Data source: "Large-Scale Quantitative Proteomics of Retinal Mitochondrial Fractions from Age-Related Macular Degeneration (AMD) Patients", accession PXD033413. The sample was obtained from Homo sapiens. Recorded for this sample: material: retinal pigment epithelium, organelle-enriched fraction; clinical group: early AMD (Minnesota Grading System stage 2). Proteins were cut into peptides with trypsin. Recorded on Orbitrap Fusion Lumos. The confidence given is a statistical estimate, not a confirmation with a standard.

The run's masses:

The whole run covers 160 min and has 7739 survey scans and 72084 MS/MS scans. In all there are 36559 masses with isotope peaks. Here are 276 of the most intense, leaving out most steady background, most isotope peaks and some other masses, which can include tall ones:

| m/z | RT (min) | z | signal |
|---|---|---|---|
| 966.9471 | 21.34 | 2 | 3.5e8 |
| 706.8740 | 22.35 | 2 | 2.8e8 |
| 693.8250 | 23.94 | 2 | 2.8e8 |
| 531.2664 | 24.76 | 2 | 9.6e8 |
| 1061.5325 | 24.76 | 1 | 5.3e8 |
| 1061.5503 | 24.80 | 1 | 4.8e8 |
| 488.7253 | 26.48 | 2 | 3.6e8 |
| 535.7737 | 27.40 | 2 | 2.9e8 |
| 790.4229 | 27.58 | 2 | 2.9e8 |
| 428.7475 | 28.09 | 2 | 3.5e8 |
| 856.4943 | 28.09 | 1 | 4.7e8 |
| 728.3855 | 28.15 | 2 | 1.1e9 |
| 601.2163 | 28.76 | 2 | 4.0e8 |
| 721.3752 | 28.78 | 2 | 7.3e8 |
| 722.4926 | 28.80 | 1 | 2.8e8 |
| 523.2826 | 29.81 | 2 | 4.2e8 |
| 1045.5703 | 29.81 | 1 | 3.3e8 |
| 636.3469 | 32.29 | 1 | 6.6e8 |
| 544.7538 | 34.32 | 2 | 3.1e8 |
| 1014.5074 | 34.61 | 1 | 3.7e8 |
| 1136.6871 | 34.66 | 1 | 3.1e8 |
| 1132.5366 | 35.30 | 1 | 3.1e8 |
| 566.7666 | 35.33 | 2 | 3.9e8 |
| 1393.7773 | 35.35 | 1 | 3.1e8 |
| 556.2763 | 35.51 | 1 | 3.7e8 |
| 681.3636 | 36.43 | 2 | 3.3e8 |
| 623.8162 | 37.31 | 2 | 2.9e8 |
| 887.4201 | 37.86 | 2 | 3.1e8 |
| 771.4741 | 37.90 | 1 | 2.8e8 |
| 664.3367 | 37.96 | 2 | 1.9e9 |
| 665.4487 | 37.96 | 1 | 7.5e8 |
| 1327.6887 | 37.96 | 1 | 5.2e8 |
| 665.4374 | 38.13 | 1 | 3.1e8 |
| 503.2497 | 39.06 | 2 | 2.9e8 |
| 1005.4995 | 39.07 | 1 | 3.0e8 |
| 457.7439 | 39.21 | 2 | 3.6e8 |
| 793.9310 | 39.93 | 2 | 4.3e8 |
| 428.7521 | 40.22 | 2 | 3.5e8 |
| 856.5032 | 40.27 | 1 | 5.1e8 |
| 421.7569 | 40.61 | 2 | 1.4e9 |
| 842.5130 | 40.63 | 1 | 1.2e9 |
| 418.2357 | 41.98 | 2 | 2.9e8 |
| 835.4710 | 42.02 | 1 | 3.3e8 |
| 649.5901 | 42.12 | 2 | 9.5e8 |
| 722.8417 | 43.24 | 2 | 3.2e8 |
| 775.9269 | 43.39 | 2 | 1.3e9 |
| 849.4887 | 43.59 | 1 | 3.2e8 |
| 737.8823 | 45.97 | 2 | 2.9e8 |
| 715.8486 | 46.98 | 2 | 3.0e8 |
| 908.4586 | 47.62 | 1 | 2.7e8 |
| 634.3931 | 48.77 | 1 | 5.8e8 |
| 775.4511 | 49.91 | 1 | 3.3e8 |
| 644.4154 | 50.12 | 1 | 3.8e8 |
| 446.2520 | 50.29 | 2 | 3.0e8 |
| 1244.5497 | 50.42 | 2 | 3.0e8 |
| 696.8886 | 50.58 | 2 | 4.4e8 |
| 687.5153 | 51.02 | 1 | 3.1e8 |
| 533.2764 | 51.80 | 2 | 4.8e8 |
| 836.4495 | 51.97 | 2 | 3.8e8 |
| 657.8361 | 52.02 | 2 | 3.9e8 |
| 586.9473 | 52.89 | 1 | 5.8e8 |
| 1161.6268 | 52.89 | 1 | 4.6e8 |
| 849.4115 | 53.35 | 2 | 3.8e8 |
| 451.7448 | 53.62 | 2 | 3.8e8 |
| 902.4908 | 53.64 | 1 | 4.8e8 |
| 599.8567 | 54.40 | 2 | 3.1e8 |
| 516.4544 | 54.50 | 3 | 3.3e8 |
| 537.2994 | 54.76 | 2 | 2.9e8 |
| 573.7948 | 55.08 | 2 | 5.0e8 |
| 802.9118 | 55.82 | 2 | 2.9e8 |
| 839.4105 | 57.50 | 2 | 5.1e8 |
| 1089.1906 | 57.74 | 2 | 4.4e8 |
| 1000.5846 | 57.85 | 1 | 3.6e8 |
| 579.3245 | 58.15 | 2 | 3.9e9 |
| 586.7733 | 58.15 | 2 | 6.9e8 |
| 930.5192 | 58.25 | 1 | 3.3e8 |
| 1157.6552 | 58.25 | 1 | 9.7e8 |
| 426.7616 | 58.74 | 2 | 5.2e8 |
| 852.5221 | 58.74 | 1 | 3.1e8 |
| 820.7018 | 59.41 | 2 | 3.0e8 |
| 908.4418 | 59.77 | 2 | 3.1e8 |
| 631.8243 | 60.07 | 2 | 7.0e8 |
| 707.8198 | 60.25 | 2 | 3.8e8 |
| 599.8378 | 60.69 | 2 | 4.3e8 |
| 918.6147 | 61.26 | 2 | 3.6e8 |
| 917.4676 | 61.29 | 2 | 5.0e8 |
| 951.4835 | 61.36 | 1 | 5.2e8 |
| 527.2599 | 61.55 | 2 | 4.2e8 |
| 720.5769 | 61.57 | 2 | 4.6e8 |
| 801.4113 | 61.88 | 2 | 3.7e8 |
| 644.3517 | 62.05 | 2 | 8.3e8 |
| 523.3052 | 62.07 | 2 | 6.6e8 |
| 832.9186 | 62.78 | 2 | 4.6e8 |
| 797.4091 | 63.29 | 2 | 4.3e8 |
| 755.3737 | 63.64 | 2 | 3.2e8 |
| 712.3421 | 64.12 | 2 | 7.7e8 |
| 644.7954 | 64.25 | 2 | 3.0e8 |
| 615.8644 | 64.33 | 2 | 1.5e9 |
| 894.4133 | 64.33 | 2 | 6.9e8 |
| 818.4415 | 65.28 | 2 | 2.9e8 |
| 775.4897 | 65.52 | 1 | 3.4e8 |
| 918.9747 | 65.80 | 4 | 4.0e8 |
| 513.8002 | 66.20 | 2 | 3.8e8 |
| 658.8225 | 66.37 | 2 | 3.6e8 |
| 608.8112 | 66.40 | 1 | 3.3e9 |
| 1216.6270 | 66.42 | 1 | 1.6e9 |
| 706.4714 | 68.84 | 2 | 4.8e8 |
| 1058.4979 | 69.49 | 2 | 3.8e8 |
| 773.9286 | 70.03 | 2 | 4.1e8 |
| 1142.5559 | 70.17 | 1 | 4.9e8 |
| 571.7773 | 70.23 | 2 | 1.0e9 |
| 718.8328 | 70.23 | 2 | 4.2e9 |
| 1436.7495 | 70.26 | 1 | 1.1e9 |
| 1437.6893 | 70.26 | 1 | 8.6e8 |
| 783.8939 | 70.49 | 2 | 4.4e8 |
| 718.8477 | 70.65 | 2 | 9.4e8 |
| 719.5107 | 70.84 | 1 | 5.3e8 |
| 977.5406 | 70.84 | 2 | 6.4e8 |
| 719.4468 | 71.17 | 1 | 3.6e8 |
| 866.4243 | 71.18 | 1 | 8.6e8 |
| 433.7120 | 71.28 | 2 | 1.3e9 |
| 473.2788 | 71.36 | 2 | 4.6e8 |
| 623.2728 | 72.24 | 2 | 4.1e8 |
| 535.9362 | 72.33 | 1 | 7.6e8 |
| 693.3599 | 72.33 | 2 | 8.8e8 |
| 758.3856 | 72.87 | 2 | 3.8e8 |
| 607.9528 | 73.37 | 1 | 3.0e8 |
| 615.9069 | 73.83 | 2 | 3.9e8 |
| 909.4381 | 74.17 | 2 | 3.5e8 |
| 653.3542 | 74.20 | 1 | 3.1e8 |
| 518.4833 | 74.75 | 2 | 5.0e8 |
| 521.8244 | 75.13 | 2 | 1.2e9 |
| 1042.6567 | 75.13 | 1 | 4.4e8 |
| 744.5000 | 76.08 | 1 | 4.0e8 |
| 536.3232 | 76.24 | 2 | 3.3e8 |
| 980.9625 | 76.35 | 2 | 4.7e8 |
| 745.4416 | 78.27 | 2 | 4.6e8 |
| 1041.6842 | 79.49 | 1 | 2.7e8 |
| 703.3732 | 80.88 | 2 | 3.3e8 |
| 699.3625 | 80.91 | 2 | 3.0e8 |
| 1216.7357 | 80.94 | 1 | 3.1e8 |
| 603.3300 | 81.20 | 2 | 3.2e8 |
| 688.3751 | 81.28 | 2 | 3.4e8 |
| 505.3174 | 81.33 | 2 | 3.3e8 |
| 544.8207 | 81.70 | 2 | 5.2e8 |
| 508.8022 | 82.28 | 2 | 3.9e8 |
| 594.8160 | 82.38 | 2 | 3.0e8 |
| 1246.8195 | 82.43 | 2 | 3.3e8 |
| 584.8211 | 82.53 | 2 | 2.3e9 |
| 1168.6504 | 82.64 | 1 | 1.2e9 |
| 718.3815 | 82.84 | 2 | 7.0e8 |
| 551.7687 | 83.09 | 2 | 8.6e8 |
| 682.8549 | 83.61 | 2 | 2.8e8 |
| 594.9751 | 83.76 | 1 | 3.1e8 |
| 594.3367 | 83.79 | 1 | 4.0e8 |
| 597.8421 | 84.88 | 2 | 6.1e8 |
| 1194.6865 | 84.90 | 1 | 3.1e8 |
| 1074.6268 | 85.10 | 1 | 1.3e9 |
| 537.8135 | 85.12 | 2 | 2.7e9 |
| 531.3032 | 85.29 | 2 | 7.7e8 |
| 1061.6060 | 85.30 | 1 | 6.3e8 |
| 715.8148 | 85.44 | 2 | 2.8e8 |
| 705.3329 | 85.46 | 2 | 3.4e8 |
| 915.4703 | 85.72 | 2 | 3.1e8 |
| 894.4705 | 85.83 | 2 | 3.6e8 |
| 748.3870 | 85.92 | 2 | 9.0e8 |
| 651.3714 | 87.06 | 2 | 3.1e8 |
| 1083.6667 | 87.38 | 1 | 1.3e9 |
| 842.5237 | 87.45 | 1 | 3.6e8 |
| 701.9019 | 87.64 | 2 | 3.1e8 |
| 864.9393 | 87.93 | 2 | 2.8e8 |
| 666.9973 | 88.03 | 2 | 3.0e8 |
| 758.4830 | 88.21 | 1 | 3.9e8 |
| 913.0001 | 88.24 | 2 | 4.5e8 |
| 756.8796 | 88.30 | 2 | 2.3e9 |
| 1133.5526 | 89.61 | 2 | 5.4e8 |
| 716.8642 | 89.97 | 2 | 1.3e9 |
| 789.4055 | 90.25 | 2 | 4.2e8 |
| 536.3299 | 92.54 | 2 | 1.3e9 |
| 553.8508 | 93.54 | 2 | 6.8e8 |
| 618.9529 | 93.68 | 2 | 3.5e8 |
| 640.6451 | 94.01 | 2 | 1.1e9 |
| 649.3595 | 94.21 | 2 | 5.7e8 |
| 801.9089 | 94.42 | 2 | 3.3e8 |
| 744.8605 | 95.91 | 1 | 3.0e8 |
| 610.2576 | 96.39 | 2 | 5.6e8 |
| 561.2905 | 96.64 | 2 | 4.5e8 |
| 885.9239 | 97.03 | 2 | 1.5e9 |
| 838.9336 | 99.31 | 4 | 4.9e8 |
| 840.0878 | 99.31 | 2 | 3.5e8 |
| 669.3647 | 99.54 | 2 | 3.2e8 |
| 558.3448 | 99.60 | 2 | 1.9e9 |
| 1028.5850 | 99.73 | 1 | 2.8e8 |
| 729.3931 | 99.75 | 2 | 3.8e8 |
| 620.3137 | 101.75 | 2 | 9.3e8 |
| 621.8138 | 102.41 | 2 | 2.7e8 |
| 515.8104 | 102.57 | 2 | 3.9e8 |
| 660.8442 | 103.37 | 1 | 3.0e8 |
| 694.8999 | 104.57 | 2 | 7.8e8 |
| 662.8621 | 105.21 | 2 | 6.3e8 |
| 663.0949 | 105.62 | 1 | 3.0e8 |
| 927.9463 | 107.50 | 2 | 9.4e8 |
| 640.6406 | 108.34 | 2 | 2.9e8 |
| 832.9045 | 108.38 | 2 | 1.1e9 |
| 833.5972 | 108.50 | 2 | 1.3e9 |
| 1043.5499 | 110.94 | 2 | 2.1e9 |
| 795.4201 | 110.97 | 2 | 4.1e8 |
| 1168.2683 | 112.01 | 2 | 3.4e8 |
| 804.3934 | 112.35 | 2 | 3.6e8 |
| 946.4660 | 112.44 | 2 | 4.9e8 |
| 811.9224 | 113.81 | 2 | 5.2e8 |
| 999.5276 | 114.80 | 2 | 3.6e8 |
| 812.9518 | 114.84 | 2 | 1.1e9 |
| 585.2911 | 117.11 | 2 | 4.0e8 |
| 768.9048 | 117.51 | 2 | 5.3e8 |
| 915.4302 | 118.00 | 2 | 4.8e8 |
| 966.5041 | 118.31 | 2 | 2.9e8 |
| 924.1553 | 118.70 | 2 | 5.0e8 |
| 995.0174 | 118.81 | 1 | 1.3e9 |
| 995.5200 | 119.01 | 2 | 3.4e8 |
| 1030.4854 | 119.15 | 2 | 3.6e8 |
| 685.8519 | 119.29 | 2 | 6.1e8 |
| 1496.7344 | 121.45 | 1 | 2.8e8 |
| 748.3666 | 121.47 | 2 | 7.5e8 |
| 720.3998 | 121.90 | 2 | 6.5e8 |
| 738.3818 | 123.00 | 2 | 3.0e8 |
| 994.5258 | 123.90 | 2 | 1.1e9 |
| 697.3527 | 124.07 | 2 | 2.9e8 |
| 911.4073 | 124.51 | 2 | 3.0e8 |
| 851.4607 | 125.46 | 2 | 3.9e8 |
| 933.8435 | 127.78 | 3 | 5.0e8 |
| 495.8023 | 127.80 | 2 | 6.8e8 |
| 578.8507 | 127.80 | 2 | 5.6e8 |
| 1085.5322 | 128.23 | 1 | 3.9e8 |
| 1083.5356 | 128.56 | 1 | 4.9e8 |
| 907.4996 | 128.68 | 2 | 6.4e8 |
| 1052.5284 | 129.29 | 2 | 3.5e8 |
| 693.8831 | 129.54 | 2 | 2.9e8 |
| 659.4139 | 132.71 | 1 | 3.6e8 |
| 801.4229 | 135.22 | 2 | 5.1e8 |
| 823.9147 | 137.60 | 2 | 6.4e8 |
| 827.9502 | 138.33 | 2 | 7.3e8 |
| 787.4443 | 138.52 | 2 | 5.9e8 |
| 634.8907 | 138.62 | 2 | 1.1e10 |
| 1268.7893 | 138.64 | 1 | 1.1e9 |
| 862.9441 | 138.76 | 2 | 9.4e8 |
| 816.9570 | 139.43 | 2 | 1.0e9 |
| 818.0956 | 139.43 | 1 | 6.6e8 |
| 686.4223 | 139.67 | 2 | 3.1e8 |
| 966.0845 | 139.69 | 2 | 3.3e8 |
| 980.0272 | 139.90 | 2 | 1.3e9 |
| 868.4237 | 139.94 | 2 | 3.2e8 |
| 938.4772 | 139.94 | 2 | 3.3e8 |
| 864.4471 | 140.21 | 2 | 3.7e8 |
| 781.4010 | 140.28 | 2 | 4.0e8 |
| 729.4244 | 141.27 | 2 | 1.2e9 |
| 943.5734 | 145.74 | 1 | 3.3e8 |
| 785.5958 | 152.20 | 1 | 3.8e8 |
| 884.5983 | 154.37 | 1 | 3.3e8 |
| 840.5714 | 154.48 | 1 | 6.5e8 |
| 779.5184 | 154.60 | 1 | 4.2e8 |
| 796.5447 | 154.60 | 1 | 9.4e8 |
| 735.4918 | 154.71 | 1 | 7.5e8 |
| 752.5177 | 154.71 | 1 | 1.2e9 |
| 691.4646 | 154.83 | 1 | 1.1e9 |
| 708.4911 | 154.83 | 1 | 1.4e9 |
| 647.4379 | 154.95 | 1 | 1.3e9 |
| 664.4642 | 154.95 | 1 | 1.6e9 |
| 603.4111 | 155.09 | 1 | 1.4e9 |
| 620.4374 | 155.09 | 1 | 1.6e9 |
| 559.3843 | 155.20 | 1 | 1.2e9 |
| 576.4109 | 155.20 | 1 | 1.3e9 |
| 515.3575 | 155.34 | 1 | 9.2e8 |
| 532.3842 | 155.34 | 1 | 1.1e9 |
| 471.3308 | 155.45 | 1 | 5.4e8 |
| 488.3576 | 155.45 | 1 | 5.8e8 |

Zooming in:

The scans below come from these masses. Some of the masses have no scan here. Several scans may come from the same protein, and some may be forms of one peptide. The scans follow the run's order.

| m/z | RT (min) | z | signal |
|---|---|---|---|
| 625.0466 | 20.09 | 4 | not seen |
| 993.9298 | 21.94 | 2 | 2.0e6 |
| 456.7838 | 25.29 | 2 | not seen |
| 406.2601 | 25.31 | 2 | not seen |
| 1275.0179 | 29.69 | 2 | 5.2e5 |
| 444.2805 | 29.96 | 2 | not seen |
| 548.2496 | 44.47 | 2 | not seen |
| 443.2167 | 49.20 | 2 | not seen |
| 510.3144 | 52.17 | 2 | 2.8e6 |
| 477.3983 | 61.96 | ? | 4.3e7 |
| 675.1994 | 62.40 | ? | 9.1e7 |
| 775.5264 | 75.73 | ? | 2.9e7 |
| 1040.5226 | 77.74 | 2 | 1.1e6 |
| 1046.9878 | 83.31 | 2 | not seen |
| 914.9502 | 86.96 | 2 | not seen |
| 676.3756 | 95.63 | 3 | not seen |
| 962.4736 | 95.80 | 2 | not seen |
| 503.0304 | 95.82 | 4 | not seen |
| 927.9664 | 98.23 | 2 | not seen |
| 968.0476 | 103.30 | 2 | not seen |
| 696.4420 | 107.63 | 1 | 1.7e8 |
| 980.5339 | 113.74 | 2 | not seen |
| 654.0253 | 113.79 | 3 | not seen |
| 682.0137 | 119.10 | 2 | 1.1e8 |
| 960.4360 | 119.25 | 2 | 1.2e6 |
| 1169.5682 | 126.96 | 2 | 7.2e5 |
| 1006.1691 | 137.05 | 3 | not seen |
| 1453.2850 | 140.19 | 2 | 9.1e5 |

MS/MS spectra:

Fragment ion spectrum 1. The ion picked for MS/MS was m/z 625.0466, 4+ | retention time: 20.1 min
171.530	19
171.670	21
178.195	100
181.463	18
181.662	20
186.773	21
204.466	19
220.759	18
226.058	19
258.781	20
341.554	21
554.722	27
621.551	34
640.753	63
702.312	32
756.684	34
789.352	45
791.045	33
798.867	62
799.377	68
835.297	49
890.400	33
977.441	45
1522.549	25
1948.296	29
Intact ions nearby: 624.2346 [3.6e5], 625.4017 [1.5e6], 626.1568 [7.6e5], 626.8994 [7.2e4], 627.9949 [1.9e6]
Annotated peaks: 702.312 (y5) | 789.352 (y6 +S) | 890.400 (y7 +T) | 977.441 (y8 +S) | 798.867 (y13^2) | 756.684 (y19^3)
Best hit: KTEEGNNKPQKHESTSSYNYR (very likely)

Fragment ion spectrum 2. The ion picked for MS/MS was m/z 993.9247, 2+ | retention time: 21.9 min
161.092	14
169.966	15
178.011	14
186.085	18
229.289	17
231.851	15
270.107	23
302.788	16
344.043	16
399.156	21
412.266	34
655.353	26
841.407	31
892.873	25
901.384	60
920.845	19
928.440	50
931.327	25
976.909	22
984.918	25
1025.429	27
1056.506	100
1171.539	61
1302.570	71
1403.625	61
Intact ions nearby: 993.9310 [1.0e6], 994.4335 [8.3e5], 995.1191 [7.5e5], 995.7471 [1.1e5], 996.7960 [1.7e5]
Annotated peaks: 412.266 (y3 +HKK) | 655.353 (y5 +NE) | 841.407 (y7 +GE) | 928.440 (y8 +S) | 1056.506 (y10 +GA) | 1171.539 (y11 +D) | 1302.570 (y12 +M) | 1403.625 (y13 +T) | 901.384 (y17^2) | 186.085 (b2 +GQ) | 892.873 (y17-NH3^2) | 984.918 (precursor-H2O^2) | 270.107 (internal-GPD)
Best hit: GQGPDETMDGASGENEHKK (near certain)

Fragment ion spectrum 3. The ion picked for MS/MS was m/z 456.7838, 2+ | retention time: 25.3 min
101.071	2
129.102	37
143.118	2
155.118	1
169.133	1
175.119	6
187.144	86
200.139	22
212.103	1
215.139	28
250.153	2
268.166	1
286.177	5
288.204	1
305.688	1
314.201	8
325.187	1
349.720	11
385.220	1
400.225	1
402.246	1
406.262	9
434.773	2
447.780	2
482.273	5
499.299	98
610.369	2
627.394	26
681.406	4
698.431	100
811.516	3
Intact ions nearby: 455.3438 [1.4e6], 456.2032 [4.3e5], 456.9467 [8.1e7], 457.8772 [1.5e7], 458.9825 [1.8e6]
Annotated peaks: 175.119 (y1 +R) | 288.204 (y2 +I) | 402.246 (y3 +N) | 499.299 (y4 +P) | 250.153 (y4^2) | 627.394 (y5 +K) | 314.201 (y5^2) | 698.431 (y6 +A) | 349.720 (y6^2) | 811.516 (y7 +L) | 406.262 (y7^2) | 215.139 (b2 +TL) | 286.177 (b3 +A) | 385.220 (y3-NH3) | 482.273 (y4-NH3) | 610.369 (y5-NH3) | 305.688 (y5-NH3^2) | 681.406 (y6-NH3) | 268.166 (b3-H2O) | 187.144 (a2) | 447.780 (precursor-H2O^2) | 200.139 (internal-AK) | 212.103 (internal-PN) | 325.187 (internal-PNI)
Best hit: TLAKPNIR (near certain)

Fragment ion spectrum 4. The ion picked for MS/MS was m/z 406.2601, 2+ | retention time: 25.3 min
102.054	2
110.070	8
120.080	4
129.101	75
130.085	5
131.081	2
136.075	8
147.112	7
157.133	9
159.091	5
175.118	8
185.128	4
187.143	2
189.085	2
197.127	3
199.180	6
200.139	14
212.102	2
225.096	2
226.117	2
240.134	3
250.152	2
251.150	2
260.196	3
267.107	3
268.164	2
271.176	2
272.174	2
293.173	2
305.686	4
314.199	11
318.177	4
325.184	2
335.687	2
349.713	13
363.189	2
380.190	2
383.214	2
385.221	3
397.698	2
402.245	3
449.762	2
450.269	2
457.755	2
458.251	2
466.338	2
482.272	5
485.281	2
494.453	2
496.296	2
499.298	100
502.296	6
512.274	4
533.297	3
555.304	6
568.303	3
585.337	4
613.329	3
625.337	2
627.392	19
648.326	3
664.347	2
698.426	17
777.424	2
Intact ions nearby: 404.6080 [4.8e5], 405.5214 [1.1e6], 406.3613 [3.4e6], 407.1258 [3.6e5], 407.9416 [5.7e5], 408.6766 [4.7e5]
Compared with scan 3, the neutral mass is about 101.05 Da lighter. The peaks in common include that scan's y1, y3, y4, y4^2, y5, y5^2, y6 and y6^2. Moved by the same mass: scan 3's b3 to 185.128 (b2 here).
Annotated peaks: 175.118 (y1 +R) | 402.245 (y3 +NI) | 499.298 (y4 +P) | 250.152 (y4^2) | 627.392 (y5 +K) | 314.199 (y5^2) | 698.426 (y6 +A) | 349.713 (y6^2) | 185.128 (b2 +LA) | 271.176 (y2-NH3) | 385.221 (y3-NH3) | 482.272 (y4-NH3) | 305.686 (y5-NH3^2) | 197.127 (b4-NH3^2) | 157.133 (a2) | 200.139 (internal-AK) | 212.102 (internal-PN) | 325.184 (internal-PNI)
Best hit: LAKPNIR (near certain)

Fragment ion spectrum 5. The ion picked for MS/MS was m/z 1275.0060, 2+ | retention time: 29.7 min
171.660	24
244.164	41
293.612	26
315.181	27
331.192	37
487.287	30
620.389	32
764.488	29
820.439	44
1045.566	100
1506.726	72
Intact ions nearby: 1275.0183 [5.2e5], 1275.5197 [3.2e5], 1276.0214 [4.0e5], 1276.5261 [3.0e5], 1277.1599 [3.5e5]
Annotated peaks: 244.164 (y2 +PK) | 331.192 (y3 +S) | 487.287 (y5 +GV)
Best hit: NAYNQGLEC(cam)DHGDDEGGDDGVSPK (toss-up)

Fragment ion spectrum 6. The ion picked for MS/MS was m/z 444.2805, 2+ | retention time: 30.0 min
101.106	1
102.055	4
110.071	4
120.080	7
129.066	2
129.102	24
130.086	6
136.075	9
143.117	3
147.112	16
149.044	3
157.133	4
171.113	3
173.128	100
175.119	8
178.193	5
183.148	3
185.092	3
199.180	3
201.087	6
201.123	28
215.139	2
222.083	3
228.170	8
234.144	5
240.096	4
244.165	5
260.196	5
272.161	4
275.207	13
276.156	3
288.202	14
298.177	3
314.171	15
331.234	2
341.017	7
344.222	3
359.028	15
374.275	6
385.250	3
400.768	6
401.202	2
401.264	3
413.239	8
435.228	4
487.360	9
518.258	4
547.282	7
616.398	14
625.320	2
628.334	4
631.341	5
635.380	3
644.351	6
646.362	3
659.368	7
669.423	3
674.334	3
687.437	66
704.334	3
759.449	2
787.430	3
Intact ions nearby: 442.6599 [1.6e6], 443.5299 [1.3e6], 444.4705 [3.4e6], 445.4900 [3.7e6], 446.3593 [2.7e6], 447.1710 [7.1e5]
Annotated peaks: 147.112 (y1 +K) | 275.207 (y2 +K) | 374.275 (y3 +V) | 487.360 (y4 +I) | 616.398 (y5 +E) | 687.437 (y6 +A) | 344.222 (y6^2) | 400.768 (y7^2 +L) | 201.123 (b2 +SL) | 272.161 (b3 +A) | 401.202 (b4 +E) | 129.102 (y1-H2O) | 130.086 (y1-NH3) | 669.423 (y6-H2O) | 173.128 (a2) | 244.165 (a3) | 201.087 (internal-AE) | 228.170 (internal-VK) | 314.171 (internal-LAE) | 413.239 (internal-AEIV) | 101.106 (immonium K) | 102.055 (immonium E)
Best hit: SLAEIVKK (near certain)

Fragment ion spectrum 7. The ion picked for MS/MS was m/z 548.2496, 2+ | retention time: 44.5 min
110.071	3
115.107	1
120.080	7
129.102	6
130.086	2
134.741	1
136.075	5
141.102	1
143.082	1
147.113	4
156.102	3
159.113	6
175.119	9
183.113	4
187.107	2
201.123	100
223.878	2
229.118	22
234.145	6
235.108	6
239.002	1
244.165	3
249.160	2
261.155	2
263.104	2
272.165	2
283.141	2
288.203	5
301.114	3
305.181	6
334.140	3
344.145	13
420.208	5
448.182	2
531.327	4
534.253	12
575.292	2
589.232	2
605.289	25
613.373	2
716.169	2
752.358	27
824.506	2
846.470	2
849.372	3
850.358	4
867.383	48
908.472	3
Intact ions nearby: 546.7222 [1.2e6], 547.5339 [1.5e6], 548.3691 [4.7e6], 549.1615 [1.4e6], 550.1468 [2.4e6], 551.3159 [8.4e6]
Annotated peaks: 147.113 (y1 +K) | 234.145 (y2 +S) | 305.181 (y3 +A) | 420.208 (y4 +D) | 534.253 (y5 +N) | 605.289 (y6 +A) | 752.358 (y7 +F) | 867.383 (y8 +D) | 229.118 (b2 +DL) | 344.145 (b3 +D) | 129.102 (y1-H2O) | 130.086 (y1-NH3) | 849.372 (y8-H2O) | 850.358 (y8-NH3) | 201.123 (a2) | 235.108 (internal-DF-CO) | 263.104 (internal-DF) | 301.114 (internal-AND) | 334.140 (internal-DFA) | 448.182 (internal-DFAN) | 120.080 (immonium F)
Best hit: DLDFANDASK (near certain)

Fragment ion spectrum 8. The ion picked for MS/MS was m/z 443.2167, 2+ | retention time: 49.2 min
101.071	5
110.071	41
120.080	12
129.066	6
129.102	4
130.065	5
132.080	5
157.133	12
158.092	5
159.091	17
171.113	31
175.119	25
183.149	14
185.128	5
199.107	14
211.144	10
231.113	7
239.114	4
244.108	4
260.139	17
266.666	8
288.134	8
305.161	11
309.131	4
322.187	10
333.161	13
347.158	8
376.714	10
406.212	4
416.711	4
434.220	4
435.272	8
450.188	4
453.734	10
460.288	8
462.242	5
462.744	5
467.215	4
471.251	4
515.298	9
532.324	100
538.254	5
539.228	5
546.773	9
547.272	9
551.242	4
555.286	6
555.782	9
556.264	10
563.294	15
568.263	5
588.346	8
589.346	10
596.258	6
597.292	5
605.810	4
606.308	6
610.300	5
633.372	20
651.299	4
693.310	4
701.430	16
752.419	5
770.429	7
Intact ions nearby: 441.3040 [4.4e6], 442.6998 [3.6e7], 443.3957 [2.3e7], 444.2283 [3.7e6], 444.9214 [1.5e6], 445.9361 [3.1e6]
Annotated peaks: 406.212 (y3 +MQK) | 610.300 (y5 +GF) | 333.161 (b3 +QFG) | 129.102 (y1-H2O) | 101.071 (a1) | 305.161 (a3) | 434.220 (precursor-H2O^2) | 120.080 (immonium F)
Best hit: QFGFMQK (very likely)

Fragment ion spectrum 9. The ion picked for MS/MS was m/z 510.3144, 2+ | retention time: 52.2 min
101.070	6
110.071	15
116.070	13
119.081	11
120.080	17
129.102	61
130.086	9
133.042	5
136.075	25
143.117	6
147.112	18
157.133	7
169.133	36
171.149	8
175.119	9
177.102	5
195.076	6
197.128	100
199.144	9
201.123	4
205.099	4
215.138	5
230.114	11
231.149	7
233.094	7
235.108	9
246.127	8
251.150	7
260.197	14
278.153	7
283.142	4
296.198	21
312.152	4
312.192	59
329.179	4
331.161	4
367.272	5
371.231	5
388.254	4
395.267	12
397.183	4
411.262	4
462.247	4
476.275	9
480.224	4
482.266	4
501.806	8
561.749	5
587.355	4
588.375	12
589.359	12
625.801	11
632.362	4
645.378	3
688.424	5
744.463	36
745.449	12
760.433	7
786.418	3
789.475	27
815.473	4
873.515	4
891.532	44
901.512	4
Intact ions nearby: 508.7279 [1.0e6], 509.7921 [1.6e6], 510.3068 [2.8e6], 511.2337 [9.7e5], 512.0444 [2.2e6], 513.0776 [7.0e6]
Annotated peaks: 147.112 (y1 +K) | 260.197 (y2 +L) | 388.254 (y3 +Q) | 588.375 (y5 +SI) | 744.463 (y7 +GV) | 891.532 (y8 +F) | 760.433 (b7) | 873.515 (b8 +L) | 129.102 (y1-H2O) | 130.086 (y1-NH3) | 371.231 (y3-NH3) | 501.806 (precursor-NH3^2) | 329.179 (internal-SIQ) | 101.070 (immonium Q) | 120.080 (immonium F)
Best hit: KFGVSIQLK (near certain)

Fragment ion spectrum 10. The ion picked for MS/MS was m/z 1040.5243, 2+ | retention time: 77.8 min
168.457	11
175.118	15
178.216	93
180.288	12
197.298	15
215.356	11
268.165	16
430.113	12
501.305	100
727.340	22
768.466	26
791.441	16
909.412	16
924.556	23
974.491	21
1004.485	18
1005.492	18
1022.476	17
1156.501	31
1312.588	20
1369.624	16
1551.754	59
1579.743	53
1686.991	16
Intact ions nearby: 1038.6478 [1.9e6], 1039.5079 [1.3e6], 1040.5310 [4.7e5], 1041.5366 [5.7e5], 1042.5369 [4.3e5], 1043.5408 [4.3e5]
Annotated peaks: 501.305 (y5) | 768.466 (y8 +GPI) | 924.556 (y10 +GV) | 727.340 (b6) | 1156.501 (b9 +QWD) | 1312.588 (b11 +GV) | 1369.624 (b12 +G) | 1579.743 (b14 +PI) | 1551.754 (a14) | 268.165 (internal-GPI)
Best hit: RTPQEDQWDGVGPIPGLSK (very likely)

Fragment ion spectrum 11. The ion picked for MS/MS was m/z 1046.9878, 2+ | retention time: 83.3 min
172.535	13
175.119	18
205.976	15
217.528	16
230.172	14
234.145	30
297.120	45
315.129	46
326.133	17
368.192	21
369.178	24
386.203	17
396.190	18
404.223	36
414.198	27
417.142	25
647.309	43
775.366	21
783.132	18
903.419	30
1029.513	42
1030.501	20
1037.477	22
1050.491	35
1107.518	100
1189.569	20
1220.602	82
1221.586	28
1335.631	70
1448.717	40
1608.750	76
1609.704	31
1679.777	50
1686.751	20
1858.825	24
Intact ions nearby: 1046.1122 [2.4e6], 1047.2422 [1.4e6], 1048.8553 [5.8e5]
Annotated peaks: 175.119 (y1 +R) | 404.223 (y3 +TQ) | 647.309 (y6 +GAD) | 775.366 (y7 +Q) | 903.419 (y8 +Q) | 1050.491 (y9 +F) | 1107.518 (y10 +G) | 1220.602 (y11 +L) | 1335.631 (y12 +D) | 1448.717 (y13 +L) | 1608.750 (y14 +C(cam)) | 1679.777 (y15 +A) | 315.129 (b3 +EAN) | 414.198 (b4 +V) | 297.120 (b3-H2O) | 396.190 (b4-H2O) | 386.203 (a4)
Best hit: EANVAC(cam)LDLGFQQGADTQR (near certain)

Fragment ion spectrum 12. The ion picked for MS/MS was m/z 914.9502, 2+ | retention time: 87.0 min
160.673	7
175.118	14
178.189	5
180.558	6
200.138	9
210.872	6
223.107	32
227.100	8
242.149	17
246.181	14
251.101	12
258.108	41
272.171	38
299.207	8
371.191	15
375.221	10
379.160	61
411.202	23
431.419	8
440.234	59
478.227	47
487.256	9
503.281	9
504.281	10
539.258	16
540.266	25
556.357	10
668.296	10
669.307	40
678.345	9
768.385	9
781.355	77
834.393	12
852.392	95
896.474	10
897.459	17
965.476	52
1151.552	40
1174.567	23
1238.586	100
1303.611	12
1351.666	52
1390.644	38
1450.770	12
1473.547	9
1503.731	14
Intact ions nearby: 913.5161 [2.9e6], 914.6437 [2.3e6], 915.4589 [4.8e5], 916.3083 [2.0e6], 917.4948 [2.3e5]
Annotated peaks: 175.118 (y1 +R) | 440.234 (y3 +HQ) | 781.355 (y6 +PED) | 852.392 (y7 +A) | 965.476 (y8 +L) | 1151.552 (y9 +W) | 1238.586 (y10 +S) | 1351.666 (y11 +I) | 251.101 (b2 +SY) | 379.160 (b3 +Q) | 478.227 (b4 +V) | 678.345 (b6 +IS) | 223.107 (a2) | 227.100 (internal-PE) | 504.281 (internal-YQVI)
Best hit: SYQVISWLAPEDHQR (near certain)
Likely co-fragmented peptide: GVGIISEGNETVEDIAAR (2+), giving 1174.567 (y11) | 1303.611 (y12) | 1390.644 (y13) | 1503.731 (y14)

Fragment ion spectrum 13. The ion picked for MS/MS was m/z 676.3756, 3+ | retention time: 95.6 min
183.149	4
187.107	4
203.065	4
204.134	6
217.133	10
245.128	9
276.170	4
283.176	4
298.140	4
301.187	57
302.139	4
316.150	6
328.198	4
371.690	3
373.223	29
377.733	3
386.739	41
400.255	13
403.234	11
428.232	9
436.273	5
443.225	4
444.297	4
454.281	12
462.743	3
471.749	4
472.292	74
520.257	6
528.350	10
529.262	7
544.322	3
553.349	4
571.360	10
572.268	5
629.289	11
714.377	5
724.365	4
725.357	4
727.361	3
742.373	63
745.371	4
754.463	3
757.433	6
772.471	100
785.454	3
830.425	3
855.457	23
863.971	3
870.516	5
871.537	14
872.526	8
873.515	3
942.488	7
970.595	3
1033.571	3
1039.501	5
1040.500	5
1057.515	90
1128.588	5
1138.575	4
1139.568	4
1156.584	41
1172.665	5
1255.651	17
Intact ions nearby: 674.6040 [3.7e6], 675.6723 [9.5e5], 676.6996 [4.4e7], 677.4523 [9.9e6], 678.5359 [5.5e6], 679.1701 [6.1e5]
Annotated peaks: 204.134 (y2 +GK) | 301.187 (y3 +P) | 400.255 (y4 +V) | 528.350 (y5 +K) | 772.471 (y7 +PF) | 386.739 (y7^2) | 871.537 (y8 +V) | 436.273 (y8^2) | 1172.665 (y11 +SDV) | 328.198 (b3 +KAQ) | 443.225 (b4 +D) | 572.268 (b5 +E) | 629.289 (b6 +G) | 742.373 (b7 +L) | 371.690 (b7^2) | 855.457 (b8 +L) | 428.232 (b8^2) | 942.488 (b9 +S) | 471.749 (b9^2) | 1057.515 (b10 +D) | 529.262 (b10^2) | 1156.584 (b11 +V) | 1255.651 (b12 +V) | 863.971 (b16^2) | 187.107 (y2-NH3) | 283.176 (y3-H2O) | 724.365 (b7-H2O) | 462.743 (b9-H2O^2) | 1039.501 (b10-H2O) | 520.257 (b10-H2O^2) | 1138.575 (b11-H2O) | 714.377 (a7) | 1128.588 (a11) | 203.065 (internal-SD) | 217.133 (internal-PF-CO) | 245.128 (internal-PF) | 276.170 (internal-FK) | 298.140 (internal-LSD-H2O) | 316.150 (internal-LSD) | 373.223 (internal-PFK) | 472.292 (internal-VPFK) | 1040.500 (b10-H2O M+1)
Best hit: KAQDEGLLSDVVPFKVPGK (near certain)

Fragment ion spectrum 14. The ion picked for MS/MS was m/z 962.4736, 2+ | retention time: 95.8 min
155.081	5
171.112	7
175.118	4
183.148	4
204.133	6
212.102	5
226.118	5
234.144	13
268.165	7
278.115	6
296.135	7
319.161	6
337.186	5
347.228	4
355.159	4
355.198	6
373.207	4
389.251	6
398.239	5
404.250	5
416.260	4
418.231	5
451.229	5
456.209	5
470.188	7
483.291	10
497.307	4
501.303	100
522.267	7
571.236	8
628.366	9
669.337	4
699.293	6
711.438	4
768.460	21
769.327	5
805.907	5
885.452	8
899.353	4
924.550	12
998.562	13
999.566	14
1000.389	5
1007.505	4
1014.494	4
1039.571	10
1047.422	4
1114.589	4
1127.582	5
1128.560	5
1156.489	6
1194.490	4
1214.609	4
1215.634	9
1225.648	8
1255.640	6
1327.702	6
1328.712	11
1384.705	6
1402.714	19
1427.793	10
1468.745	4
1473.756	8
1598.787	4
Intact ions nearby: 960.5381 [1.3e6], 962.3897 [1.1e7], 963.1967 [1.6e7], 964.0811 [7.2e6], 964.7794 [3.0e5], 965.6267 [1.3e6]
Compared with scan 10, the neutral mass is about 156.10 Da lighter. The peaks in common include scan 10's y5, y8 and y10. Moved by the same mass: scan 10's b6 to 571.236 (b5 here), b11 to 1156.489 (b10 here).
Annotated peaks: 234.144 (y2 +SK) | 347.228 (y3 +L) | 404.250 (y4 +G) | 501.303 (y5 +P) | 711.438 (y7 +PI) | 768.460 (y8 +G) | 924.550 (y10 +GV) | 1039.571 (y11 +D) | 1225.648 (y12 +W) | 1468.745 (y14 +DQ) | 456.209 (b4) | 571.236 (b5 +D) | 699.293 (b6 +Q) | 1156.489 (b10) | 483.291 (y5-H2O) | 171.112 (a2) | 155.081 (internal-GP) | 226.118 (internal-PQ) | 268.165 (internal-GPI) | 355.159 (internal-PQE) | 355.198 (internal-PGLS) | 470.188 (internal-PQED)
Best hit: TPQEDQWDGVGPIPGLSK (near certain)
Likely co-fragmented peptide: GTHMENVYDFYKPNLASEYPIVDGK (3+), giving 204.133 (y2) | 296.135 (b3) | 319.161 (y3) | 418.231 (y4) | 628.366 (y6) | 769.327 (b7) | 1007.505 (y9) | 1047.422 (b9) | 1194.490 (b10) | 1402.714 (y13)

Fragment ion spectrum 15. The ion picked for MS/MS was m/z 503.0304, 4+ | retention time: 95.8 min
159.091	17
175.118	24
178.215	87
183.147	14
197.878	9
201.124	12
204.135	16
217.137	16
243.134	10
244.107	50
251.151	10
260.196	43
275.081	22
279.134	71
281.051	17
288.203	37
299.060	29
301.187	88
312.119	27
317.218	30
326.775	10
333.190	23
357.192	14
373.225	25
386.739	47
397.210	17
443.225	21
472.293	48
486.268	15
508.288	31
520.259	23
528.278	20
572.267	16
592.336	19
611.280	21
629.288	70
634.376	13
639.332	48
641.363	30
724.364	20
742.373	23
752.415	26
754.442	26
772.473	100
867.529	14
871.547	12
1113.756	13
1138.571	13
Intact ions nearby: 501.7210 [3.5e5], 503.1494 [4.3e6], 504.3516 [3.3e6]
Against scan 13, the neutral mass is about 18.01 Da lighter. The peaks in common include scan 13's b5, b6, b7, y2, y3, y7, y7^2 and y8. Shifted by that mass, divided by the ion's charge: that scan's b10^2 to 520.259, b11 to 1138.571.
Annotated peaks: 204.135 (y2 +GK) | 301.187 (y3 +P) | 772.473 (y7) | 386.739 (y7^2) | 871.547 (y8 +V) | 634.376 (y12^2) | 443.225 (b4) | 572.267 (b5 +E) | 629.288 (b6 +G) | 742.373 (b7 +L) | 520.259 (b10^2 +LSD(-h2o)) | 1138.571 (b11 +V) | 611.280 (b6-H2O) | 724.364 (b7-H2O) | 373.225 (internal-PFK) | 397.210 (internal-LSD(-h2o)V) | 472.293 (internal-VPFK)
Best hit: KAQDEGLLSD(-h2o)VVPFKVPGK (toss-up); else KAQDEGLLS(-h2o)DVVPFKVPGK (long shot)
Too few site-determining ions to place the modification firmly.

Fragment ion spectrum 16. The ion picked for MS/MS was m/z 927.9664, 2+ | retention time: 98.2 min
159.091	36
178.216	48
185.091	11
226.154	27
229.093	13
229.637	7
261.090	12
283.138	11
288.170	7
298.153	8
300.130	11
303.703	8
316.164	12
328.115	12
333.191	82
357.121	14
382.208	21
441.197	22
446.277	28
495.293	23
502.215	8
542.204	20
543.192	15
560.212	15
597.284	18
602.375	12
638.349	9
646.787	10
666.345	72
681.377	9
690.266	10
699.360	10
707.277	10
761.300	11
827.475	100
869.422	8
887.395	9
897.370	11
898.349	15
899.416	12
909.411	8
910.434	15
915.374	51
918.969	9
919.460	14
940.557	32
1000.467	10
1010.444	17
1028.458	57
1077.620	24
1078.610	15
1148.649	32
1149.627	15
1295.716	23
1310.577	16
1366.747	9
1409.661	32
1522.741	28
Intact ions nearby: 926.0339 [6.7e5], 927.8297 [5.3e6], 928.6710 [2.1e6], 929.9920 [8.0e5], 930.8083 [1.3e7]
Annotated peaks: 333.191 (y2 +WK) | 446.277 (y3 +I) | 602.375 (y5 +GV) | 827.475 (y7 +PQ) | 940.557 (y8 +L) | 1077.620 (y9 +H) | 1148.649 (y10 +A) | 1295.716 (y11 +F) | 1366.747 (y12 +A) | 261.090 (b2 +EM) | 560.212 (b5 +NNA) | 707.277 (b6 +F) | 915.374 (b8 +AH) | 1028.458 (b9 +L) | 1310.577 (b12 +PQG) | 1409.661 (b13 +V) | 1522.741 (b14 +I) | 316.164 (y2-NH3) | 357.121 (b3-H2O) | 542.204 (b5-H2O) | 543.192 (b5-NH3) | 690.266 (b6-NH3) | 761.300 (b7-NH3) | 897.370 (b8-H2O) | 898.349 (b8-NH3) | 1010.444 (b9-H2O) | 646.787 (b12-H2O^2) | 1000.467 (a9) | 918.969 (precursor-H2O^2) | 919.460 (precursor-NH3^2) | 229.093 (internal-NN) | 283.138 (internal-PQG) | 300.130 (internal-NNA) | 382.208 (internal-PQGV) | 495.293 (internal-PQGVI) | 159.091 (immonium W)
Best hit: EMNNAFAHLPQGVIWK (near certain)

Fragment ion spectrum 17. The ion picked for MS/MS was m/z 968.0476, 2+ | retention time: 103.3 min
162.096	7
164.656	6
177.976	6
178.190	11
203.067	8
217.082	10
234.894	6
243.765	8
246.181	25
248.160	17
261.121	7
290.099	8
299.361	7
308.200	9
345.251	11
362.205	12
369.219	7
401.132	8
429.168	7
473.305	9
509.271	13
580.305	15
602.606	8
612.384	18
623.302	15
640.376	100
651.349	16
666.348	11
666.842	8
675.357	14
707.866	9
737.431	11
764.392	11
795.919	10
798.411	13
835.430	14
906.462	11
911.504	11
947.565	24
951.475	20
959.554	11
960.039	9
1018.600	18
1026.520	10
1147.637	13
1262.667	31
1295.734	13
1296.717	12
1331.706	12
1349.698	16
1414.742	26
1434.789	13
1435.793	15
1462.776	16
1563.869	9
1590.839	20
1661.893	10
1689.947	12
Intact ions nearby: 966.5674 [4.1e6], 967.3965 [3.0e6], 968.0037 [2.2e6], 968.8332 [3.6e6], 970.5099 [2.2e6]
Annotated peaks: 246.181 (y2 +VK) | 345.251 (y3 +V) | 473.305 (y4 +Q) | 1295.734 (y12) | 640.376 (b6) | 737.431 (b7 +P) | 947.565 (b9 +PL) | 1018.600 (b10 +A) | 1147.637 (b11 +E) | 1262.667 (b12 +D) | 1349.698 (b13 +S) | 675.357 (b13^2) | 1462.776 (b14 +I) | 1590.839 (b15 +Q) | 795.919 (b15^2) | 1331.706 (b13-H2O) | 666.348 (b13-H2O^2) | 666.842 (b13-NH3^2) | 612.384 (a6) | 1434.789 (a14) | 623.302 (internal-PPLAED) | 1435.793 (a14 M+1)
Best hit: RAELGLPPLAEDSIQVVK (near certain)
Likely co-fragmented peptide: SDSETPYKDIFAAFNTK (2+), giving 203.067 (b2) | 248.160 (y2) | 290.099 (b3) | 362.205 (y3) | 509.271 (y4) | 580.305 (y5) | 798.411 (y7) | 1026.520 (y9)

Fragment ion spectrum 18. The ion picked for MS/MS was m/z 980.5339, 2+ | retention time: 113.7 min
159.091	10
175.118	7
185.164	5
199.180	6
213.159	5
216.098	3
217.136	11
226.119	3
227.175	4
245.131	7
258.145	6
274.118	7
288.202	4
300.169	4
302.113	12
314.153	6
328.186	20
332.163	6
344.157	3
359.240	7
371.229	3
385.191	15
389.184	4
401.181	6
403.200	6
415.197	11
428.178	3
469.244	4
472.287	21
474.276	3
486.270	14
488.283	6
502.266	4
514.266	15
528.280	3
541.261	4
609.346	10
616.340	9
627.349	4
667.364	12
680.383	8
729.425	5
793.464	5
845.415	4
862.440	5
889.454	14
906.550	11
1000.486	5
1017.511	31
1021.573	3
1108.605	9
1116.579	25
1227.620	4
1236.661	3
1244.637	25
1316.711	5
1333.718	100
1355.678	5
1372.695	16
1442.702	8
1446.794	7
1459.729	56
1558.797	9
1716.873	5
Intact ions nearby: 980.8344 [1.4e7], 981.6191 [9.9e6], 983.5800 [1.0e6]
Annotated peaks: 175.118 (y1 +R) | 288.202 (y2 +I) | 472.287 (y4 +PS) | 609.346 (y5 +H) | 680.383 (y6 +A) | 793.464 (y7 +L) | 906.550 (y8 +L) | 1021.573 (y9 +D) | 1108.605 (y10 +S) | 1236.661 (y11 +Q) | 1333.718 (y12 +P) | 667.364 (y12^2) | 1446.794 (y13 +L) | 213.159 (b2 +IV) | 328.186 (b3 +D) | 514.266 (b4 +W) | 627.349 (b5 +L) | 185.164 (a2) | 486.270 (a4) | 401.181 (internal-VDW) | 415.197 (internal-DWL) | 428.178 (internal-PQSD) | 541.261 (internal-PQSDL) | 159.091 (immonium W)
Best hit: IVDWLPQSDLLAHPSIR (near certain)
Likely co-fragmented peptide: MLSAVSQQVQC(cam)IQEALR (2+), giving 245.131 (b2) | 332.163 (b3) | 359.240 (y3) | 403.200 (b4) | 488.283 (y4) | 502.266 (b5) | 616.340 (y5) | 729.425 (y6) | 845.415 (b8) | 889.454 (y7) | 1017.511 (y8) | 1116.579 (y9) | 1244.637 (y10) | 1372.695 (y11) | 1459.729 (y12) | 1558.797 (y13) | 1716.873 (y15)

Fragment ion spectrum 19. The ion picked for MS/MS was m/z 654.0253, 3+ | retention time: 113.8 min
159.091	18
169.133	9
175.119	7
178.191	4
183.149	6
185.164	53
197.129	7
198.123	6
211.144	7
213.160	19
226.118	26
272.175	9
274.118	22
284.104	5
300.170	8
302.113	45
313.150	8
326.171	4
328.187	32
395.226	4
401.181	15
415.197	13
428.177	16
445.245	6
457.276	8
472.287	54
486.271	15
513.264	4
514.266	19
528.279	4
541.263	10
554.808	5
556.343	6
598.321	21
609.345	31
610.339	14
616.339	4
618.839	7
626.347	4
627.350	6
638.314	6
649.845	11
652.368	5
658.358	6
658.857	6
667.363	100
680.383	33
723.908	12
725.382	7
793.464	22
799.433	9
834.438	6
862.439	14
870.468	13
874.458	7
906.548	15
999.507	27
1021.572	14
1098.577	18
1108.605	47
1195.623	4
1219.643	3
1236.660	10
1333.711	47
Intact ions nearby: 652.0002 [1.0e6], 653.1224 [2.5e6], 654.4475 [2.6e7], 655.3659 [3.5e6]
Same neutral mass as scan 18, in a different charge state and at about the same time. Shared peaks include scan 18's y6, y7, y8, y9, y10, y11, y12 and y12^2.
Annotated peaks: 175.119 (y1 +R) | 472.287 (y4 +PSI) | 609.345 (y5 +H) | 680.383 (y6 +A) | 793.464 (y7 +L) | 906.548 (y8 +L) | 1021.572 (y9 +D) | 1108.605 (y10 +S) | 554.808 (y10^2) | 1236.660 (y11 +Q) | 618.839 (y11^2) | 1333.711 (y12 +P) | 667.363 (y12^2) | 723.908 (y13^2 +L) | 874.458 (y15^2 +DW) | 213.160 (b2 +IV) | 328.187 (b3 +D) | 514.266 (b4 +W) | 627.350 (b5 +L) | 1219.643 (y11-NH3) | 658.358 (y12-H2O^2) | 658.857 (y12-NH3^2) | 185.164 (a2) | 486.271 (a4) | 198.123 (internal-PQ-CO) | 226.118 (internal-PQ) | 272.175 (internal-WL-CO) | 274.118 (internal-DW-CO) | 300.170 (internal-WL) | 302.113 (internal-DW) | 313.150 (internal-PQS) | 401.181 (internal-VDW) | 415.197 (internal-DWL) | 428.177 (internal-PQSD) | 541.263 (internal-PQSDL) | 159.091 (immonium W)
Best hit: IVDWLPQSDLLAHPSIR (near certain)
Likely co-fragmented peptide: LPVEAFSAVFTK (2+), giving 211.144 (b2) | 395.226 (y3) | 652.368 (y6) | 799.433 (y7) | 870.468 (y8) | 999.507 (y9) | 1098.577 (y10)

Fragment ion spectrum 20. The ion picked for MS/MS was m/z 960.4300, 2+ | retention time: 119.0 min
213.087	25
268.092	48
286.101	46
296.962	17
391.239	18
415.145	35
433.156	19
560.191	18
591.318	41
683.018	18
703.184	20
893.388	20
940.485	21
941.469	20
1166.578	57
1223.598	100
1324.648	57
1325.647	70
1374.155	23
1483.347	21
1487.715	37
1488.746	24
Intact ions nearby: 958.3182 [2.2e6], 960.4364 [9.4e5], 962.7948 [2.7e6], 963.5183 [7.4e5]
Annotated peaks: 391.239 (y3 +MIK) | 591.318 (y5 +AE) | 940.485 (y8 +SYV) | 1166.578 (y10 +PE) | 1223.598 (y11 +G) | 1324.648 (y12 +T) | 1487.715 (y13 +Y) | 433.156 (b4) | 286.101 (b3-H2O) | 415.145 (b4-H2O) | 1325.647 (y12 M+1)
Best hit: DSTEYTGPESYVAEMIK (very likely)

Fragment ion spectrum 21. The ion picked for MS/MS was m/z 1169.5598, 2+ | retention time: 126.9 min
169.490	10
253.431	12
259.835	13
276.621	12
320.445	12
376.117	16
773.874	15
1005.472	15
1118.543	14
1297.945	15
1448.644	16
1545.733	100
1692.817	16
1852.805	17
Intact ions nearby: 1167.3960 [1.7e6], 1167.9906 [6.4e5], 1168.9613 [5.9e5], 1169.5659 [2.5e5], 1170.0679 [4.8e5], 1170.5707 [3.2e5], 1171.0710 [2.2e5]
Annotated peaks: 1005.472 (y9) | 1118.543 (y10 +L) | 1545.733 (y14) | 1692.817 (y15 +F) | 1852.805 (y16 +C(cam))
Best hit: SVLSVC(cam)FPGC(cam)LLTSGEAEQQR (very likely)

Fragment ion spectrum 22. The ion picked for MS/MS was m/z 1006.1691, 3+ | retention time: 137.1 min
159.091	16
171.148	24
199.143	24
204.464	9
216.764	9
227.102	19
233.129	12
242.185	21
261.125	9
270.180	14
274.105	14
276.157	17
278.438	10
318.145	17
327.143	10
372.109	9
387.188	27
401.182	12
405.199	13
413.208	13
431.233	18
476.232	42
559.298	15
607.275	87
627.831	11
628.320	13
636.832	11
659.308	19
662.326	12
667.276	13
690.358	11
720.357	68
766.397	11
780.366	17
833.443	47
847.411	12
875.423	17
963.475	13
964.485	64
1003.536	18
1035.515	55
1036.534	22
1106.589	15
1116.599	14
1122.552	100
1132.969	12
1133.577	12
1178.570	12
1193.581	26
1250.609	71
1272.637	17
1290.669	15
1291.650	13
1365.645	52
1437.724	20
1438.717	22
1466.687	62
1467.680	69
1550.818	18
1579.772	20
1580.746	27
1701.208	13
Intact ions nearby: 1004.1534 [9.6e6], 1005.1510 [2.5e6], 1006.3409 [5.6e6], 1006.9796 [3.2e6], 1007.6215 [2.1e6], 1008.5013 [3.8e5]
Annotated peaks: 276.157 (y2 +EK) | 405.199 (y3 +E) | 476.232 (y4 +A) | 607.275 (y5 +M) | 720.357 (y6 +I) | 833.443 (y7 +L) | 964.485 (y8 +M) | 1035.515 (y9 +A) | 1122.552 (y10 +S) | 1193.581 (y11 +A) | 1250.609 (y12 +G) | 1365.645 (y13 +D) | 1466.687 (y14 +T) | 1579.772 (y15 +L) | 242.185 (b2 +IK) | 1116.599 (b11) | 1290.669 (b13 +SS) | 1437.724 (b14 +F) | 1550.818 (b15 +L) | 387.188 (y3-H2O) | 636.832 (b13-H2O^2) | 233.129 (internal-PY-CO) | 261.125 (internal-PY) | 274.105 (internal-TDG) | 318.145 (internal-PYG) | 1438.717 (b14 M+1) | 1467.680 (y14 M+1)
Best hit: IKPYGTVTAANSSFLTDGASAMLIMAEEK (near certain)

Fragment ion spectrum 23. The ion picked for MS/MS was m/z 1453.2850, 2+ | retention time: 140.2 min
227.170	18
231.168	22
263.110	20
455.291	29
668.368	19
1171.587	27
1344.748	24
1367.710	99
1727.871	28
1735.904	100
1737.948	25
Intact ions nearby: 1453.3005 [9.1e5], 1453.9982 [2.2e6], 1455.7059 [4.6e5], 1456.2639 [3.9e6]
Annotated peaks: 1171.587 (y10) | 1367.710 (y12 +PV) | 1735.904 (y16) | 455.291 (b4)
Best hit: LLEVVTSISDIPTGIPVHLELASMTNR (toss-up)

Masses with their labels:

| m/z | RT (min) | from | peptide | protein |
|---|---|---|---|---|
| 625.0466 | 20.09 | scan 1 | KTEEGNNKPQKHESTSSYNYR | ITPR1 |
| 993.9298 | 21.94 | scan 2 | GQGPDETMDGASGENEHKK | ITPR1 |
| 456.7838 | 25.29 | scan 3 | TLAKPNIR | HADHB |
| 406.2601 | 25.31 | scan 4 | LAKPNIR | HADHB |
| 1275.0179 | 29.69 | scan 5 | NAYNQGLEC(cam)DHGDDEGGDDGVSPK (uncertain) | ITPR2, if the peptide is right |
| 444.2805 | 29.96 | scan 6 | SLAEIVKK | ATP6V1C1 |
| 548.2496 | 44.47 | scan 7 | DLDFANDASK | ITPR1 |
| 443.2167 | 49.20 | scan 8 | QFGFMQK | ITPR1 |
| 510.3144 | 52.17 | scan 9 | KFGVSIQLK | UGT3A2 |
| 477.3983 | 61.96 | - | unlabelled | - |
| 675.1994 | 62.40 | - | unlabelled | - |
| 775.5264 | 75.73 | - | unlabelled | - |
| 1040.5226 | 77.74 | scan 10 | RTPQEDQWDGVGPIPGLSK | PKP4 |
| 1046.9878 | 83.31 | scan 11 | EANVAC(cam)LDLGFQQGADTQR | CFI |
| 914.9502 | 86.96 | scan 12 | SYQVISWLAPEDHQR | UGT3A2 |
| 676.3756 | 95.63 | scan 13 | KAQDEGLLSDVVPFKVPGK | HADHB |
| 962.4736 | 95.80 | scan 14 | TPQEDQWDGVGPIPGLSK | PKP4 |
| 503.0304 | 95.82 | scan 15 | KAQDEGLLSD(-h2o)VVPFKVPGK (site uncertain) | HADHB |
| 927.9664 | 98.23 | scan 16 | EMNNAFAHLPQGVIWK | UGT3A2 |
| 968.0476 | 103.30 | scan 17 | RAELGLPPLAEDSIQVVK | STRIP2 |
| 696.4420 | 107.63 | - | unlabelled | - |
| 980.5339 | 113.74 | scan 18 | IVDWLPQSDLLAHPSIR | UGT3A2 (or a close relative) |
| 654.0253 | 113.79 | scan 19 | IVDWLPQSDLLAHPSIR | UGT3A2 (or a close relative) |
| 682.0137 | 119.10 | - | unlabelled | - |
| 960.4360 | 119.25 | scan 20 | DSTEYTGPESYVAEMIK | ITPR1 |
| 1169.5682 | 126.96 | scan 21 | SVLSVC(cam)FPGC(cam)LLTSGEAEQQR | GNA13 |
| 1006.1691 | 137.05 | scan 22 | IKPYGTVTAANSSFLTDGASAMLIMAEEK | HADHB |
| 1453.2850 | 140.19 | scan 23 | LLEVVTSISDIPTGIPVHLELASMTNR (uncertain) | ADPGK, if the peptide is right |

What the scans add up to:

- Scans 1, 2, 7, 8 and 20: 5 peptides of Inositol 1,4,5-trisphosphate-gated calcium channel ITPR1 (ITPR1, Q14643). These scans cover residues 442-451, 577-583, 1146-1184 and 2660-2676 of its 2758 residues.
- Scans 3, 4, 13, 15 and 22: 4 peptides of Trifunctional enzyme subunit beta, mitochondrial (HADHB, P55084). These scans cover residues 45-52, 254-272 and 297-325 of its 474 residues.
- Scans 9, 12, 16, 18 and 19: 4 peptides of UDP-glucuronosyltransferase 3A2 (UGT3A2, Q3SY77). These scans cover residues 73-87, 315-330, 348-364 and 405-413 of its 523 residues. 1 of the peptides could also come from a close relative.
- Scans 10 and 14: 2 peptides of Plakophilin-4 (PKP4, Q99569). These scans cover residues 795-813 of its 1192 residues.